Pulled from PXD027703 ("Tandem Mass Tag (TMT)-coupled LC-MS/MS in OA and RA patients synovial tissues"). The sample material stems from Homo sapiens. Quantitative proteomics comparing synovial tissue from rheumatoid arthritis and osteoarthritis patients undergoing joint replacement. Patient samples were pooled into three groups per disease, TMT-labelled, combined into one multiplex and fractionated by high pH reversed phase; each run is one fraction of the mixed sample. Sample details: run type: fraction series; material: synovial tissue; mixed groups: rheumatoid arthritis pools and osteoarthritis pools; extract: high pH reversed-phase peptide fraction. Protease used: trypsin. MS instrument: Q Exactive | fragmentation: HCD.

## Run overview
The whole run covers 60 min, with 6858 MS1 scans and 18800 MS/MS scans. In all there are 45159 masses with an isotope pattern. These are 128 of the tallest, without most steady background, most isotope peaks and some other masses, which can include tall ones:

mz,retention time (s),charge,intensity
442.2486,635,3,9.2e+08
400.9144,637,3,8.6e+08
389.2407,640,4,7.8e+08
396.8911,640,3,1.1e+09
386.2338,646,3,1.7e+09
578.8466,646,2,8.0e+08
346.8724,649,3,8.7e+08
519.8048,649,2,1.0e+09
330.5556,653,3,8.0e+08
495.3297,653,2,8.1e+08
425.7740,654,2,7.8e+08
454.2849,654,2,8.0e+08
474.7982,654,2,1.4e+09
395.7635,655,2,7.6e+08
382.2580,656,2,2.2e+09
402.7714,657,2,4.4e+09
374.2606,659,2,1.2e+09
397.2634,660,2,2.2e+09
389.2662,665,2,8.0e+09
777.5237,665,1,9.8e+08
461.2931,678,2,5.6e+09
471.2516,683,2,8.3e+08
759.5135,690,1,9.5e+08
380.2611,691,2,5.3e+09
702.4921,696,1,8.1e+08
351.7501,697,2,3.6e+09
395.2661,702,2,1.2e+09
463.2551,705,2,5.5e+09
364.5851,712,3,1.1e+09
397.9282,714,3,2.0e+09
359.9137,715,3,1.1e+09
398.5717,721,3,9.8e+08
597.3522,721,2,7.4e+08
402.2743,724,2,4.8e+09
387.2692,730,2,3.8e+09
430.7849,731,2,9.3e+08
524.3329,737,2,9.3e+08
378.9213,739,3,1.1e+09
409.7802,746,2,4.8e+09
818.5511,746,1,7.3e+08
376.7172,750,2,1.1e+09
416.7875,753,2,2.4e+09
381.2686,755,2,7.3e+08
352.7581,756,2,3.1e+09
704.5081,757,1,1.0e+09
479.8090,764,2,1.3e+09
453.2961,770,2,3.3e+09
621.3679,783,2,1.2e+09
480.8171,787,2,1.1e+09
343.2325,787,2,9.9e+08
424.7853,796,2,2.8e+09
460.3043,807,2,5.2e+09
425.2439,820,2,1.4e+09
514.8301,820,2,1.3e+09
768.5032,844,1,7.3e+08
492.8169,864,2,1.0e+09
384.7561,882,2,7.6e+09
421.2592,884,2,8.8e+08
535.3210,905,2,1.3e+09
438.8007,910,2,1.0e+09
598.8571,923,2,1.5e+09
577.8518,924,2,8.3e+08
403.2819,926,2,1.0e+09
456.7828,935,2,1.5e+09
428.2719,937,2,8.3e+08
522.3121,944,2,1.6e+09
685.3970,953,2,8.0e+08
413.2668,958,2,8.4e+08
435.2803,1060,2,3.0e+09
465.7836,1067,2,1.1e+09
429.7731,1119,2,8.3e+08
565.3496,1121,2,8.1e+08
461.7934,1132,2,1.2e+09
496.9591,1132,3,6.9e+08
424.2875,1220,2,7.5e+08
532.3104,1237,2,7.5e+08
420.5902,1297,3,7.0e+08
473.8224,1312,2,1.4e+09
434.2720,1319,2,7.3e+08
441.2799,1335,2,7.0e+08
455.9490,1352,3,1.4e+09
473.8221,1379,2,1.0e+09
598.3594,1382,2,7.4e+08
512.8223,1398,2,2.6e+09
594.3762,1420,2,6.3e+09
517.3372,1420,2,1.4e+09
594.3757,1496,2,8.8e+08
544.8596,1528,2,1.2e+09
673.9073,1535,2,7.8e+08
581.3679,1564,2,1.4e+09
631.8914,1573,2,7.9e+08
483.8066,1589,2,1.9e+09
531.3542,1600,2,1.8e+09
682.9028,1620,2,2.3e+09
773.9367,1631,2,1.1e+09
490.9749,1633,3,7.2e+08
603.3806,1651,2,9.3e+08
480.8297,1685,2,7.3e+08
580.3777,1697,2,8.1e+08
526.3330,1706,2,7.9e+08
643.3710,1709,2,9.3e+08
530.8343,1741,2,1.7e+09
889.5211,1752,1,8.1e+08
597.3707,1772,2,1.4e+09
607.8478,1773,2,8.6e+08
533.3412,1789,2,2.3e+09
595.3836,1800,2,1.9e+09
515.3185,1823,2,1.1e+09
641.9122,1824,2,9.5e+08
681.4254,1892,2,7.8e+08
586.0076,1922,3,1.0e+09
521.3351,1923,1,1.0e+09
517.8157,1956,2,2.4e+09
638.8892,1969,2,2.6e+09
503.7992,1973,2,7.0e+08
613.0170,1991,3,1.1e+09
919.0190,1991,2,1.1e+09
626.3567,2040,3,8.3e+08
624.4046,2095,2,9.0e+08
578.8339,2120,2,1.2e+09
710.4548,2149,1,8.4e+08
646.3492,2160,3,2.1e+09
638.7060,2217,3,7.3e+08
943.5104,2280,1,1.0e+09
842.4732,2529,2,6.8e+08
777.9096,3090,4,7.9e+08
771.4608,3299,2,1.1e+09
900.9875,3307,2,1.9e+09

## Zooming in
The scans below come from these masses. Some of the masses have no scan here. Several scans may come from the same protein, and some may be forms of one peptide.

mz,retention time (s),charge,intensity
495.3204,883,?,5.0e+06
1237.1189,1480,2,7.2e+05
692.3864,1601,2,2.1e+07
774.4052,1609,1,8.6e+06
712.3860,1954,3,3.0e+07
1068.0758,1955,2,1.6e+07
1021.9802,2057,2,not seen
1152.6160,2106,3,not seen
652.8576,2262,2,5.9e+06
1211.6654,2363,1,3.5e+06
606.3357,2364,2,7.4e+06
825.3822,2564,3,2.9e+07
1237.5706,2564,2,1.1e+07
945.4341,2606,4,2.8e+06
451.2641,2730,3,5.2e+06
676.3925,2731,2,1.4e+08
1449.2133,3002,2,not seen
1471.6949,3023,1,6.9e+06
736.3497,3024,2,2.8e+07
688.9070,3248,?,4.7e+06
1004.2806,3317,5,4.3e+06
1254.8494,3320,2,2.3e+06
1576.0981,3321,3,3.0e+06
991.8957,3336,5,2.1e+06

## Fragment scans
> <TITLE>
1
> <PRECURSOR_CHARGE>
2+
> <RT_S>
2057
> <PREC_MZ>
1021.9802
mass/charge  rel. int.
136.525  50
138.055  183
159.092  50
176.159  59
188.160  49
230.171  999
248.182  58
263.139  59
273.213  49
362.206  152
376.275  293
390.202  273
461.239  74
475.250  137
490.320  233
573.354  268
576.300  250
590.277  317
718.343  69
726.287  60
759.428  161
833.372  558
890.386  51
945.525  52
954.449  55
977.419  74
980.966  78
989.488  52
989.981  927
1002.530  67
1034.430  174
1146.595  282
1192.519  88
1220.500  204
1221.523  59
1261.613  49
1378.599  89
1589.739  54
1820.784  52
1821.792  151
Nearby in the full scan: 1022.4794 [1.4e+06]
Fragment assignments: 376.28 [y1 +K(+229.16)], 490.32 [y2 +N], 390.20 [b1 +(+229.16)-C(+57.02)], 461.24 [b2 +A], 590.28 [b3 +E], 718.34 [b4 +Q], 833.37 [b5 +D], 890.39 [b6 +G], 977.42 [b7 +S], 1034.43 [b8 +G], 1220.50 [b9 +W], 573.35 [y3-CH4SO], 1002.53 [y6-CH4SO], 1146.60 [y8-CH4SO], 1261.61 [y9-CH4SO], 362.21 [a1], 1192.52 [a9], 989.98 [precursor-CH4SO++], 159.09 [Imm-W], 230.17 [whole tag]
Likeliest peptide: (+229.16)-C(+57.02)AEQDGSGWWM(+15.99)NK(+229.16) (good)
Protein: Fibrinogen gamma chain (FGG, P02679)

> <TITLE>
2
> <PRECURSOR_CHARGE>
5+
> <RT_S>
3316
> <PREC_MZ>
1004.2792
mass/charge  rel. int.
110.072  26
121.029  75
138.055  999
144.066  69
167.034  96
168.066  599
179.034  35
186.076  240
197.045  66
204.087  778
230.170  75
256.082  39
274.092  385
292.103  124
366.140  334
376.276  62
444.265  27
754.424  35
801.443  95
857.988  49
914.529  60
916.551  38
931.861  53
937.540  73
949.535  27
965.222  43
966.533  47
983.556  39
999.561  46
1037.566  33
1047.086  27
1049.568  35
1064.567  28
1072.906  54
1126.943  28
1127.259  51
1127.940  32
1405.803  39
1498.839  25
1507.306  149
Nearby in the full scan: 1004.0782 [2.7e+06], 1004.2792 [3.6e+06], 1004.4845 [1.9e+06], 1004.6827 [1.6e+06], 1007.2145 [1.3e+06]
Fragment assignments: 376.28 [y1 +K(+229.16)], 983.56 [y6], 444.27 [b2 +(+229.16)-VD], 916.55 [b4 +K(+229.16)D], 801.44 [b10++], 857.99 [b11++ +I], 914.53 [b12++ +L], 1047.09 [b14++ +HQ], 138.06 [HexNAc fragment], 144.07 [HexNAc fragment], 168.07 [HexNAc-2H2O], 186.08 [HexNAc-H2O], 204.09 [HexNAc], 274.09 [NeuAc-H2O], 292.10 [NeuAc], 366.14 [HexHexNAc], 937.54 [Y0+++], 1126.94 [Y3+++], 1405.80 [Y0++], 110.07 [Imm-H], 230.17 [whole tag]
Likeliest peptide: (+229.16)-VDK(+229.16)DLQSLEDILHQVEN(+2204.77)K(+229.16) as its M+2 isotope (good)
Protein: Fibrinogen gamma chain (FGG, P02679)

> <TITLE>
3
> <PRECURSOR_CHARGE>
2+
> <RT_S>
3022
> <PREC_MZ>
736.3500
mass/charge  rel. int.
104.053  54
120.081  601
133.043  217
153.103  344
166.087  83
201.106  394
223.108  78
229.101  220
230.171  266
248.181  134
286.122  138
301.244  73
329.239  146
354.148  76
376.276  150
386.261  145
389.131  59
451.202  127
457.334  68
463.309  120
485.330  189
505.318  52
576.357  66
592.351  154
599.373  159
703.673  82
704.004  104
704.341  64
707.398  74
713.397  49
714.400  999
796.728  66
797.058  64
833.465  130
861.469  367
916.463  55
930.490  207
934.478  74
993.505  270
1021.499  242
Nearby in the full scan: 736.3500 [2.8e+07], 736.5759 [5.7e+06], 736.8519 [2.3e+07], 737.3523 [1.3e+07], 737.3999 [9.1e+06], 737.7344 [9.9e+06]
Fragment assignments: 166.09 [y1 +F], 223.11 [y2 +G], 354.15 [y3 +M], 451.20 [y4 +P], 329.24 [b1 +(+229.16)-V], 386.26 [b2 +G], 485.33 [b3 +V], 599.37 [b4 +N], 714.40 [b5 +D], 861.47 [b6 +F], 1021.50 [b7 +C(+57.02)], 301.24 [a1], 457.33 [a3], 993.51 [a7], 201.11 [int. PM-CO], 229.10 [int. PM], 286.12 [int. PMG], 389.13 [int. C(+57.02)PM], 104.05 [Imm-M], 120.08 [Imm-F], 133.04 [Imm-C(cam)], 230.17 [whole tag]
Likeliest peptide: (+229.16)-VGVNDFC(+57.02)PMGF (firm)
Protein: Biglycan (BGN, P21810)

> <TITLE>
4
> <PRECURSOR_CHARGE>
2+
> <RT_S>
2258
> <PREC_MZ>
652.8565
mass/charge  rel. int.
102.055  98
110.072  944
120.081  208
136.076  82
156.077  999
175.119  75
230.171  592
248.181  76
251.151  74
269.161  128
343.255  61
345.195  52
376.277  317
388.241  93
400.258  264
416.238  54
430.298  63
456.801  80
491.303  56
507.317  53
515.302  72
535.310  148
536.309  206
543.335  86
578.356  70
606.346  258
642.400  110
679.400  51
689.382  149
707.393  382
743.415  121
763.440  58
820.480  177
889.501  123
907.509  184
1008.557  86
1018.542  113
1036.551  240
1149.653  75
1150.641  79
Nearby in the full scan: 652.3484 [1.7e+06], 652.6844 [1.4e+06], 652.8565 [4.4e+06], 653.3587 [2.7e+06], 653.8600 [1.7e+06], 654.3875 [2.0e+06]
Fragment assignments: 156.08 [y1 +H], 269.16 [y2 +L], 388.24 [b2 +(+229.16)-GT], 535.31 [b3 +F], 606.35 [b4 +A], 707.39 [b5 +T], 820.48 [b6 +L], 907.51 [b7 +S], 1036.55 [b8 +E], 251.15 [y2-H2O], 689.38 [b5-H2O], 889.50 [b7-H2O], 1018.54 [b8-H2O], 507.32 [a3], 679.40 [a5], 1008.56 [a8], 102.06 [Imm-E], 110.07 [Imm-H], 120.08 [Imm-F], 230.17 [whole tag]
Likeliest peptide: (+229.16)-GTFATLSELH (firm)
Protein: Hemoglobin subunit beta (HBB, P68871) (or a close relative)

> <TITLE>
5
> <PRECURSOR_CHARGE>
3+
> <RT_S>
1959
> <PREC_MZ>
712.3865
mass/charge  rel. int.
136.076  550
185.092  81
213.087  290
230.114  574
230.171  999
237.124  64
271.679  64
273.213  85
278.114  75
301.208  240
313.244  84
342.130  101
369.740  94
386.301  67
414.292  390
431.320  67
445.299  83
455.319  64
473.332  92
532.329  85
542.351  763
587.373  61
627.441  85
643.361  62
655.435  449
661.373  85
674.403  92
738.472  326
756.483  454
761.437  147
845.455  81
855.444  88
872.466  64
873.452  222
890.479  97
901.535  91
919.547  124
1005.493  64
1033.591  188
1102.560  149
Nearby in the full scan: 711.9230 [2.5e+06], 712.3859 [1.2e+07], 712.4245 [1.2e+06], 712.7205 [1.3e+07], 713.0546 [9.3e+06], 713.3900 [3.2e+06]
Fragment assignments: 230.11 [y2 +PN], 587.37 [y3 +K(+229.16)], 674.40 [y4 +S], 761.44 [y5 +S], 890.48 [y6 +E], 1102.56 [y8 +PD], 301.21 [b1 +(+229.16)-A], 414.29 [b2 +I], 542.35 [b3 +Q], 655.44 [b4 +L], 756.48 [b5 +T], 919.55 [b6 +Y], 1033.59 [b7 +N], 213.09 [y2-NH3], 872.47 [y6-H2O], 873.45 [y6-NH3], 738.47 [b5-H2O], 901.54 [b6-H2O], 273.21 [a1], 386.30 [a2], 627.44 [a4], 278.11 [int. YN], 342.13 [int. PDE], 445.30 [int. SK(+229.16)], 455.32 [int. K(+229.16)P], 532.33 [int. SSK(+229.16)], 661.37 [int. ESSK(+229.16)], 136.08 [Imm-Y], 230.17 [whole tag]
Likeliest peptide: (+229.16)-AIQLTYNPDESSK(+229.16)PN (firm)
Protein: Fibrinogen gamma chain (FGG, P02679)

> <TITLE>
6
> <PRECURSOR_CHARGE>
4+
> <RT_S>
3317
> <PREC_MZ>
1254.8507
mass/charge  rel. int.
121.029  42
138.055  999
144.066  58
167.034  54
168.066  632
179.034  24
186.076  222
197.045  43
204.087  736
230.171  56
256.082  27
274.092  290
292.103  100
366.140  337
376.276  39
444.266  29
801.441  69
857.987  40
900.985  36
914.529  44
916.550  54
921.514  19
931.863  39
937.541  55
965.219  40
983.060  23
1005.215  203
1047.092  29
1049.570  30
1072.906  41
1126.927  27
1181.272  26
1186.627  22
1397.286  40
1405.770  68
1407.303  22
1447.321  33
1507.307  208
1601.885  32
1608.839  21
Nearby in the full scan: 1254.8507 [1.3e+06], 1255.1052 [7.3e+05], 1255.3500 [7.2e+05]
Fragment assignments: none
Likeliest peptide: unknown

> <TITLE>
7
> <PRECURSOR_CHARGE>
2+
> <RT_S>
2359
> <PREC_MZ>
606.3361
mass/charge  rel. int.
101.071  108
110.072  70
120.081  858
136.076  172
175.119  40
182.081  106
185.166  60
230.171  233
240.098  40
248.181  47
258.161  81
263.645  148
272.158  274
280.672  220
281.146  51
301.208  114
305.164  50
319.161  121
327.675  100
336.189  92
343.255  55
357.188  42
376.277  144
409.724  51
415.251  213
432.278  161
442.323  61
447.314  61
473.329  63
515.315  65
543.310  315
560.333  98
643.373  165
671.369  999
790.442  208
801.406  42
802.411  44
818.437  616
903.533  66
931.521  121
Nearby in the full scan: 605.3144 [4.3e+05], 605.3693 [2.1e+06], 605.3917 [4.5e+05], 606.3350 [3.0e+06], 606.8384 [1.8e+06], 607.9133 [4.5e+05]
Fragment assignments: 182.08 [y1 +Y], 301.21 [b1 +(+229.16)-A], 415.25 [b2 +N], 543.31 [b3 +Q], 671.37 [b4 +Q], 818.44 [b5 +F], 931.52 [b6 +L], 801.41 [b5-NH3], 515.32 [a3], 643.37 [a4], 790.44 [a5], 101.07 [Imm-Q], 120.08 [Imm-F], 136.08 [Imm-Y], 230.17 [whole tag], 802.41 [b5-NH3 isotope]
Likeliest peptide: (+229.16)-ANQQFLVY (firm)
Protein: Fibrinogen gamma chain (FGG, P02679)

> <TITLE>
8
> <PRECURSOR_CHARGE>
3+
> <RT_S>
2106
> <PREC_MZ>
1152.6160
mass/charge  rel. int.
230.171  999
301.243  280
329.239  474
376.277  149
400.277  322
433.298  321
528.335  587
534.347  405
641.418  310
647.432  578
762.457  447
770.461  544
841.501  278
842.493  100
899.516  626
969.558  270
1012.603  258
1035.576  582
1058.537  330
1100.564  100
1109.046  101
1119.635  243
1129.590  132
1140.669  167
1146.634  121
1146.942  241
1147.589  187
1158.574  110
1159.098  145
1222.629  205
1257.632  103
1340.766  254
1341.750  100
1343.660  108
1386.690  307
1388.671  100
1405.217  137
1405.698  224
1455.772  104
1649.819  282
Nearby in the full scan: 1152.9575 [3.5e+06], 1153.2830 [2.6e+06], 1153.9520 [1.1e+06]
Fragment assignments: 376.28 [y1 +K(+229.16)], 433.30 [y2 +G], 534.35 [y3 +T], 647.43 [y4 +I], 762.46 [y5 +D], 899.52 [y6 +H], 1012.60 [y7 +I], 1140.67 [y8 +Q], 1340.77 [y10 +TV], 1035.58 [y14++], 329.24 [b1 +(+229.16)-V], 400.28 [b2 +A], 528.34 [b3 +Q], 641.42 [b4 +L], 770.46 [b5 +E], 841.50 [b6 +A], 969.56 [b7 +Q], 1129.59 [b8 +C(+57.02)], 1386.69 [b10 +QE], 1058.54 [b14++], 1109.05 [b15++ +T], 1222.63 [b17++ +VQ], 1405.22 [b20++ +IHD], 301.24 [a1], 1146.94 [precursor-NH3+++], 230.17 [whole tag]
Likeliest peptide: (+229.16)-VAQLEAQC(+57.02)QEPC(+57.02)K(+229.16)DTVQIHDITGK(+229.16) (firm)
Protein: Fibrinogen gamma chain (FGG, P02679)

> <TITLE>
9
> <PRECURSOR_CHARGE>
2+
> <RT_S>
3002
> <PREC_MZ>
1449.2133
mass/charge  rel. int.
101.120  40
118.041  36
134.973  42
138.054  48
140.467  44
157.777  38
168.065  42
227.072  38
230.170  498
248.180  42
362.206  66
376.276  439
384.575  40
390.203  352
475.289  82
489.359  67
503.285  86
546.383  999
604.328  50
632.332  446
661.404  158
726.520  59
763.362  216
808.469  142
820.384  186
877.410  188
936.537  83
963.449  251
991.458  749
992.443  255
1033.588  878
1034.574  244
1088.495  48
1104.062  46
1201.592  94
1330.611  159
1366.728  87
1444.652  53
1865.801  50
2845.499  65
Fragment assignments: 376.28 [y1 +K(+229.16)], 489.36 [y2 +L], 546.38 [y3 +G], 661.40 [y4 +D], 808.47 [y5 +F], 936.54 [y7 +GA], 1033.59 [y8 +P], 1366.73 [y11 +GFE], 390.20 [b1 +(+229.16)-C(+57.02)], 503.29 [b2 +I], 632.33 [b3 +E], 763.36 [b4 +M], 820.38 [b5 +G], 877.41 [b6 +G], 991.46 [b7 +N], 1088.50 [b8 +P], 1201.59 [b9 +L], 1330.61 [b10 +E], 1444.65 [b11 +N], 362.21 [a1], 475.29 [a2], 604.33 [a3], 230.17 [whole tag]
Likeliest peptide: (+229.16)-C(+57.02)IEMGGNPLENSGFEPGAFDGLK(+229.16) (firm)
Protein: Biglycan (BGN, P21810)

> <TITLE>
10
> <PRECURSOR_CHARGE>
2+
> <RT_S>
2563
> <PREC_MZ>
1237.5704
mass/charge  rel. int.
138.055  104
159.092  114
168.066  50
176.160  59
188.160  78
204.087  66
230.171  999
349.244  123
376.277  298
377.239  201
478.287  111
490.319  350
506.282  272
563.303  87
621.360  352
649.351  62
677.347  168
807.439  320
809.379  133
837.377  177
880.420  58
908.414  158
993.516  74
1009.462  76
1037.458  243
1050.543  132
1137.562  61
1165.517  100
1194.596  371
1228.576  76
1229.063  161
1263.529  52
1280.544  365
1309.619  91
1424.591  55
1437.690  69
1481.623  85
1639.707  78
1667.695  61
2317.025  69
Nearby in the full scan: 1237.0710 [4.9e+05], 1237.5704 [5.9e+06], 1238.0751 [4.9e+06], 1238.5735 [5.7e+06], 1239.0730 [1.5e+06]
Fragment assignments: 376.28 [y1 +K(+229.16)], 490.32 [y2 +N], 621.36 [y3 +M], 807.44 [y4 +W], 993.52 [y5 +W], 1050.54 [y6 +G], 1137.56 [y7 +S], 1194.60 [y8 +G], 1309.62 [y9 +D], 1437.69 [y10 +Q], 377.24 [b1 +(+229.16)-F], 506.28 [b2 +E], 563.30 [b3 +G], 677.35 [b4 +N], 837.38 [b5 +C(+57.02)], 908.41 [b6 +A], 1037.46 [b7 +E], 1165.52 [b8 +Q], 1280.54 [b9 +D], 1424.59 [b11 +GS], 1481.62 [b12 +G], 1667.70 [b13 +W], 349.24 [a1], 478.29 [a2], 649.35 [a4], 809.38 [a5], 880.42 [a6], 1009.46 [a7], 1639.71 [a13], 1229.06 [precursor-NH3++], 159.09 [Imm-W], 230.17 [whole tag]
Likeliest peptide: (+229.16)-FEGNC(+57.02)AEQDGSGWWMNK(+229.16) (firm)
Protein: Fibrinogen gamma chain (FGG, P02679)

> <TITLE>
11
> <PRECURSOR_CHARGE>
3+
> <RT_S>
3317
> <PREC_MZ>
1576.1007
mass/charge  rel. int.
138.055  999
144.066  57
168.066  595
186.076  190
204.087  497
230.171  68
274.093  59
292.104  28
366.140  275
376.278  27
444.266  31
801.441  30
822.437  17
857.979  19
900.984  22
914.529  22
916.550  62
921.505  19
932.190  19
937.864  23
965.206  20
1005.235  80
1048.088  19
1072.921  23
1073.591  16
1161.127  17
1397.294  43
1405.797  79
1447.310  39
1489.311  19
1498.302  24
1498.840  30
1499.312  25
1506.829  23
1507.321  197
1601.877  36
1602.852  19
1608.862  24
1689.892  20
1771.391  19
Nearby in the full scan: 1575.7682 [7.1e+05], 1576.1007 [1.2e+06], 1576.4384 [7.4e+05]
Fragment assignments: 376.28 [y1 +K(+229.16)], 444.27 [b2 +(+229.16)-VD], 916.55 [b4 +K(+229.16)D], 1601.88 [b10], 801.44 [b10++], 857.98 [b11++ +I], 914.53 [b12++ +L], 1161.13 [b16++], 138.06 [HexNAc fragment], 144.07 [HexNAc fragment], 168.07 [HexNAc-2H2O], 186.08 [HexNAc-H2O], 204.09 [HexNAc], 274.09 [NeuAc-H2O], 292.10 [NeuAc], 366.14 [HexHexNAc], 1005.24 [Y1+++], 1072.92 [Y2+++], 1405.80 [Y0++], 1507.32 [Y1++], 1608.86 [Y2++], 1689.89 [Y3++], 230.17 [whole tag]
Likeliest peptide: (+229.16)-VDK(+229.16)DLQSLEDILHQVEN(+1913.68)K(+229.16) as its M+2 isotope (good)
Protein: Fibrinogen gamma chain (FGG, P02679)

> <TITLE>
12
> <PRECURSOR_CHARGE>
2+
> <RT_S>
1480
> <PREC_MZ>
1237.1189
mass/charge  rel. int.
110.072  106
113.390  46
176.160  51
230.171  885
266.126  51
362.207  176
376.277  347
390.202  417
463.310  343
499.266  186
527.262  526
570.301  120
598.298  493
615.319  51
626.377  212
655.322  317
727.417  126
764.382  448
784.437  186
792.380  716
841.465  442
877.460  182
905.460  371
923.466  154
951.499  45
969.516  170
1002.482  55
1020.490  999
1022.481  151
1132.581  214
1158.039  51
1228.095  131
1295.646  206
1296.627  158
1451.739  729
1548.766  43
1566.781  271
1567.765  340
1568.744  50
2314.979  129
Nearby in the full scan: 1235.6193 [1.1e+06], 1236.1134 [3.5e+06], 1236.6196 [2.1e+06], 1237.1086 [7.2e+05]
Fragment assignments: 376.28 [y1 +K(+229.16)], 463.31 [y2 +S], 626.38 [y3 +Y], 727.42 [y4 +T], 784.44 [y5 +G], 841.47 [y6 +G], 969.52 [y7 +Q], 1132.58 [y8 +Y], 1295.65 [y9 +Y], 1451.74 [y11 +GV], 1566.78 [y12 +N(+0.98)], 390.20 [b1 +(+229.16)-C(+57.02)], 527.26 [b2 +H], 598.30 [b3 +A], 655.32 [b4 +G], 792.38 [b5 +H], 905.46 [b6 +L], 1020.49 [b7 +N(+0.98)], 951.50 [y7-H2O], 1548.77 [y12-H2O], 1002.48 [b7-H2O], 362.21 [a1], 499.27 [a2], 570.30 [a3], 764.38 [a5], 266.13 [int. HAG], 110.07 [Imm-H], 230.17 [whole tag]
Likeliest peptide: (+229.16)-C(+57.02)HAGHLN(+0.98)GVYYQGGTYSK(+229.16) as its M+2 isotope (good)
Protein: Fibrinogen gamma chain (FGG, P02679)

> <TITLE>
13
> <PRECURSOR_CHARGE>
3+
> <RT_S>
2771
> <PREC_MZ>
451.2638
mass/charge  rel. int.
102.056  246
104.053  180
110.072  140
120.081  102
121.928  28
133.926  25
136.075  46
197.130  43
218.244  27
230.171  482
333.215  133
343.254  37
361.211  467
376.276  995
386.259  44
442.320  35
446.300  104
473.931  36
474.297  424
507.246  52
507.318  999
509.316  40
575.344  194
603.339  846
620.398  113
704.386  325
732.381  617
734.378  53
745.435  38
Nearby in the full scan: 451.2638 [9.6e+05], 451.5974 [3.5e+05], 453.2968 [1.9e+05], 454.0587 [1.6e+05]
Fragment assignments: 376.28 [y1 +K(+229.16)], 507.32 [y2 +M], 620.40 [y3 +I], 361.21 [b1 +(+229.16)-M], 474.30 [b2 +L], 603.34 [b3 +E], 732.38 [b4 +E], 333.22 [a1], 446.30 [a2], 575.34 [a3], 704.39 [a4], 102.06 [Imm-E], 104.05 [Imm-M], 230.17 [whole tag]
Likeliest peptide: (+229.16)-MLEEIMK(+229.16) (firm)
Protein: Fibrinogen gamma chain (FGG, P02679)

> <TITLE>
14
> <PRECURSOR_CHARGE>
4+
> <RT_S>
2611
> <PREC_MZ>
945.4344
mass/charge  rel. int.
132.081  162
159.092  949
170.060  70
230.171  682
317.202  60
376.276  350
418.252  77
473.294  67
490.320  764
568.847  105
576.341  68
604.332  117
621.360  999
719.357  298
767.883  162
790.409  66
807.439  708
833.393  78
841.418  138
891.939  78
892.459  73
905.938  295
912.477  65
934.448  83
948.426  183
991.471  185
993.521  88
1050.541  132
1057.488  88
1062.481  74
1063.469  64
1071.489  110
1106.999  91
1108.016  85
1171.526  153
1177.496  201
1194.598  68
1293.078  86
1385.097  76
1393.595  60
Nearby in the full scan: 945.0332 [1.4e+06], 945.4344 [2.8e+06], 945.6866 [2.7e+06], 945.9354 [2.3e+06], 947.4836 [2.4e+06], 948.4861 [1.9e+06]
Compared with scan 10, the neutral mass is about 1304.58 Da heavier. Shared peaks include that scan's y1, y2, y3, y4, y5, y6 and y8.
Fragment assignments: 376.28 [y1 +K(+229.16)], 490.32 [y2 +N], 621.36 [y3 +M], 807.44 [y4 +W], 993.52 [y5 +W], 1050.54 [y6 +G], 1194.60 [y8 +GS], 317.20 [b1 +(+229.16)-S], 418.25 [b2 +T], 604.33 [b3 +W], 719.36 [b4 +D], 833.39 [b5 +N], 948.43 [b6 +D], 1062.48 [b7 +N], 1177.50 [b8 +D], 767.88 [b9++ +K(+229.16)], 841.42 [b10++ +F], 905.94 [b11++ +E], 934.45 [b12++ +G], 991.47 [b13++ +N], 1071.49 [b14++ +C(+57.02)], 1107.00 [b15++ +A], 1171.53 [b16++ +E], 1293.08 [b18++ +QD], 1393.60 [b21++ +GSG], 473.29 [y2-NH3], 790.41 [y4-NH3], 1385.10 [b21-NH3++], 576.34 [a3], 159.09 [Imm-W], 230.17 [whole tag]
Likeliest peptide: (+229.16)-STWDNDNDK(+229.16)FEGNC(+57.02)AEQDGSGWWMNK(+229.16) (firm)
Protein: Fibrinogen gamma chain (FGG, P02679)

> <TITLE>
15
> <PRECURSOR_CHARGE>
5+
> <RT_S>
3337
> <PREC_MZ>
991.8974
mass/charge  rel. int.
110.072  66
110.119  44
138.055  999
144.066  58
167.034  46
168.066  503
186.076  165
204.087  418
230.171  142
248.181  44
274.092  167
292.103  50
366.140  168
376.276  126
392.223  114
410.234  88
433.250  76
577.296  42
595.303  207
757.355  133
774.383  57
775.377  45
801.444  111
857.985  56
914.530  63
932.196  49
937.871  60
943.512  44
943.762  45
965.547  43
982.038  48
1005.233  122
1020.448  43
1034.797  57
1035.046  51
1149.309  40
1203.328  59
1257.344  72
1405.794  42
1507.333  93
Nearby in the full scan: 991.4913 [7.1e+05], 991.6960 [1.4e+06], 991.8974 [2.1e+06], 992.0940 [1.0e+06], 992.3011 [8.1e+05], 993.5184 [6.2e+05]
Fragment assignments: 376.28 [y1 +K(+229.16)], 801.44 [b10++], 857.99 [b11++ +I], 914.53 [b12++ +L], 965.55 [y6-H2O], 138.06 [HexNAc fragment], 144.07 [HexNAc fragment], 168.07 [HexNAc-2H2O], 186.08 [HexNAc-H2O], 204.09 [HexNAc], 366.14 [HexHexNAc], 1005.23 [Y1+++], 1405.79 [Y0++], 1507.33 [Y1++], 110.07 [Imm-H], 230.17 [whole tag]
Likeliest peptide: (+229.16)-VDK(+229.16)DLQSLEDILHQVENK(+229.16) carrying about 2143 Da of N-glycan of unsettled composition, taking the precursor as the M+2 isotope peak (good)
Protein: Fibrinogen gamma chain (FGG, P02679)

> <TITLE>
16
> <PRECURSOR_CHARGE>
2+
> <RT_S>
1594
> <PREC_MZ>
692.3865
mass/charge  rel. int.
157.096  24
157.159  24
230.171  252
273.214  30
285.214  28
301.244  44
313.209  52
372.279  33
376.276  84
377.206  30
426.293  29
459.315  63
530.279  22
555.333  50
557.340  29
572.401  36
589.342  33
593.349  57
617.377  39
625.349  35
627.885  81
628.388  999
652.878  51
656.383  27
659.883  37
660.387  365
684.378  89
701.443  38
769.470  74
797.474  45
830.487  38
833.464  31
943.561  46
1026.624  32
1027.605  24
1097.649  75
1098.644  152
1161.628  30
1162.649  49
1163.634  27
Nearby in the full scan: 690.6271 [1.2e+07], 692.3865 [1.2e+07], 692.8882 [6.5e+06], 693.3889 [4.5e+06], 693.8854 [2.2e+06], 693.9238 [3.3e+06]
Fragment assignments: 376.28 [y1 +K(+229.16)], 377.21 [b1 +(+229.16)-M(+15.99)], 459.32 [y2-CH4SO], 572.40 [y3-CH4SO], 701.44 [y4-CH4SO], 830.49 [y5-CH4SO], 943.56 [y6-CH4SO], 426.29 [b2-CH4SO], 555.33 [b3-CH4SO], 684.38 [b4-CH4SO], 660.39 [precursor-CH4SO++], 230.17 [whole tag]
Likeliest peptide: (+229.16)-M(+15.99)LEEIM(+15.99)K(+229.16) (good)
Protein: Fibrinogen gamma chain (FGG, P02679)

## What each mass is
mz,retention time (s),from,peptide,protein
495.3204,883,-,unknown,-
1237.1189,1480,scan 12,(+229.16)-C(+57.02)HAGHLN(+0.98)GVYYQGGTYSK(+229.16) as its M+2 isotope,FGG
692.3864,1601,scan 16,(+229.16)-M(+15.99)LEEIM(+15.99)K(+229.16),FGG
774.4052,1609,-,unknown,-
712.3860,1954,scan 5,(+229.16)-AIQLTYNPDESSK(+229.16)PN,FGG
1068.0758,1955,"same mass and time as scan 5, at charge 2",(+229.16)-AIQLTYNPDESSK(+229.16)PN,FGG
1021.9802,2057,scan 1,(+229.16)-C(+57.02)AEQDGSGWWM(+15.99)NK(+229.16),FGG
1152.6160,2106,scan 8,(+229.16)-VAQLEAQC(+57.02)QEPC(+57.02)K(+229.16)DTVQIHDITGK(+229.16),FGG
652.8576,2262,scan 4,(+229.16)-GTFATLSELH,HBB (or a close relative)
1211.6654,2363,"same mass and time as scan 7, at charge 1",(+229.16)-ANQQFLVY,FGG
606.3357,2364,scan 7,(+229.16)-ANQQFLVY,FGG
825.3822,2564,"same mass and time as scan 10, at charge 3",(+229.16)-FEGNC(+57.02)AEQDGSGWWMNK(+229.16),FGG
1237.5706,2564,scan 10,(+229.16)-FEGNC(+57.02)AEQDGSGWWMNK(+229.16),FGG
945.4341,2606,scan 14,(+229.16)-STWDNDNDK(+229.16)FEGNC(+57.02)AEQDGSGWWMNK(+229.16),FGG
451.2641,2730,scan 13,(+229.16)-MLEEIMK(+229.16),FGG
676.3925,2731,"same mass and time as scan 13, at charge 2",(+229.16)-MLEEIMK(+229.16),FGG
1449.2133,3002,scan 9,(+229.16)-C(+57.02)IEMGGNPLENSGFEPGAFDGLK(+229.16),BGN
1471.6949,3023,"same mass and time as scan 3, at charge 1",(+229.16)-VGVNDFC(+57.02)PMGF,BGN
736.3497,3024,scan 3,(+229.16)-VGVNDFC(+57.02)PMGF,BGN
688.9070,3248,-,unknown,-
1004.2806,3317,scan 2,(+229.16)-VDK(+229.16)DLQSLEDILHQVEN(+2204.77)K(+229.16) as its M+2 isotope,FGG
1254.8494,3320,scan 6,unknown,-
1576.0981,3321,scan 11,(+229.16)-VDK(+229.16)DLQSLEDILHQVEN(+1913.68)K(+229.16) as its M+2 isotope,FGG
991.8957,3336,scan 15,"(+229.16)-VDK(+229.16)DLQSLEDILHQVENK(+229.16) plus an N-glycan near 2143 Da; its composition is open, taking the precursor as the M+2 isotope peak",FGG

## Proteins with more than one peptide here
- Scans 1, 2, 5, 7, 8, 10, 11, 12, 13, 14, 15 and 16: 9 peptides of Fibrinogen gamma chain (FGG, P02679). These scans cover residues 62-79, 89-103, 115-121, 154-177, 200-207 and 339-382 of its 453 residues.
- Scans 3 and 9: 2 peptides of Biglycan (BGN, P21810). These scans cover residues 187-209 and 315-325 of its 368 residues.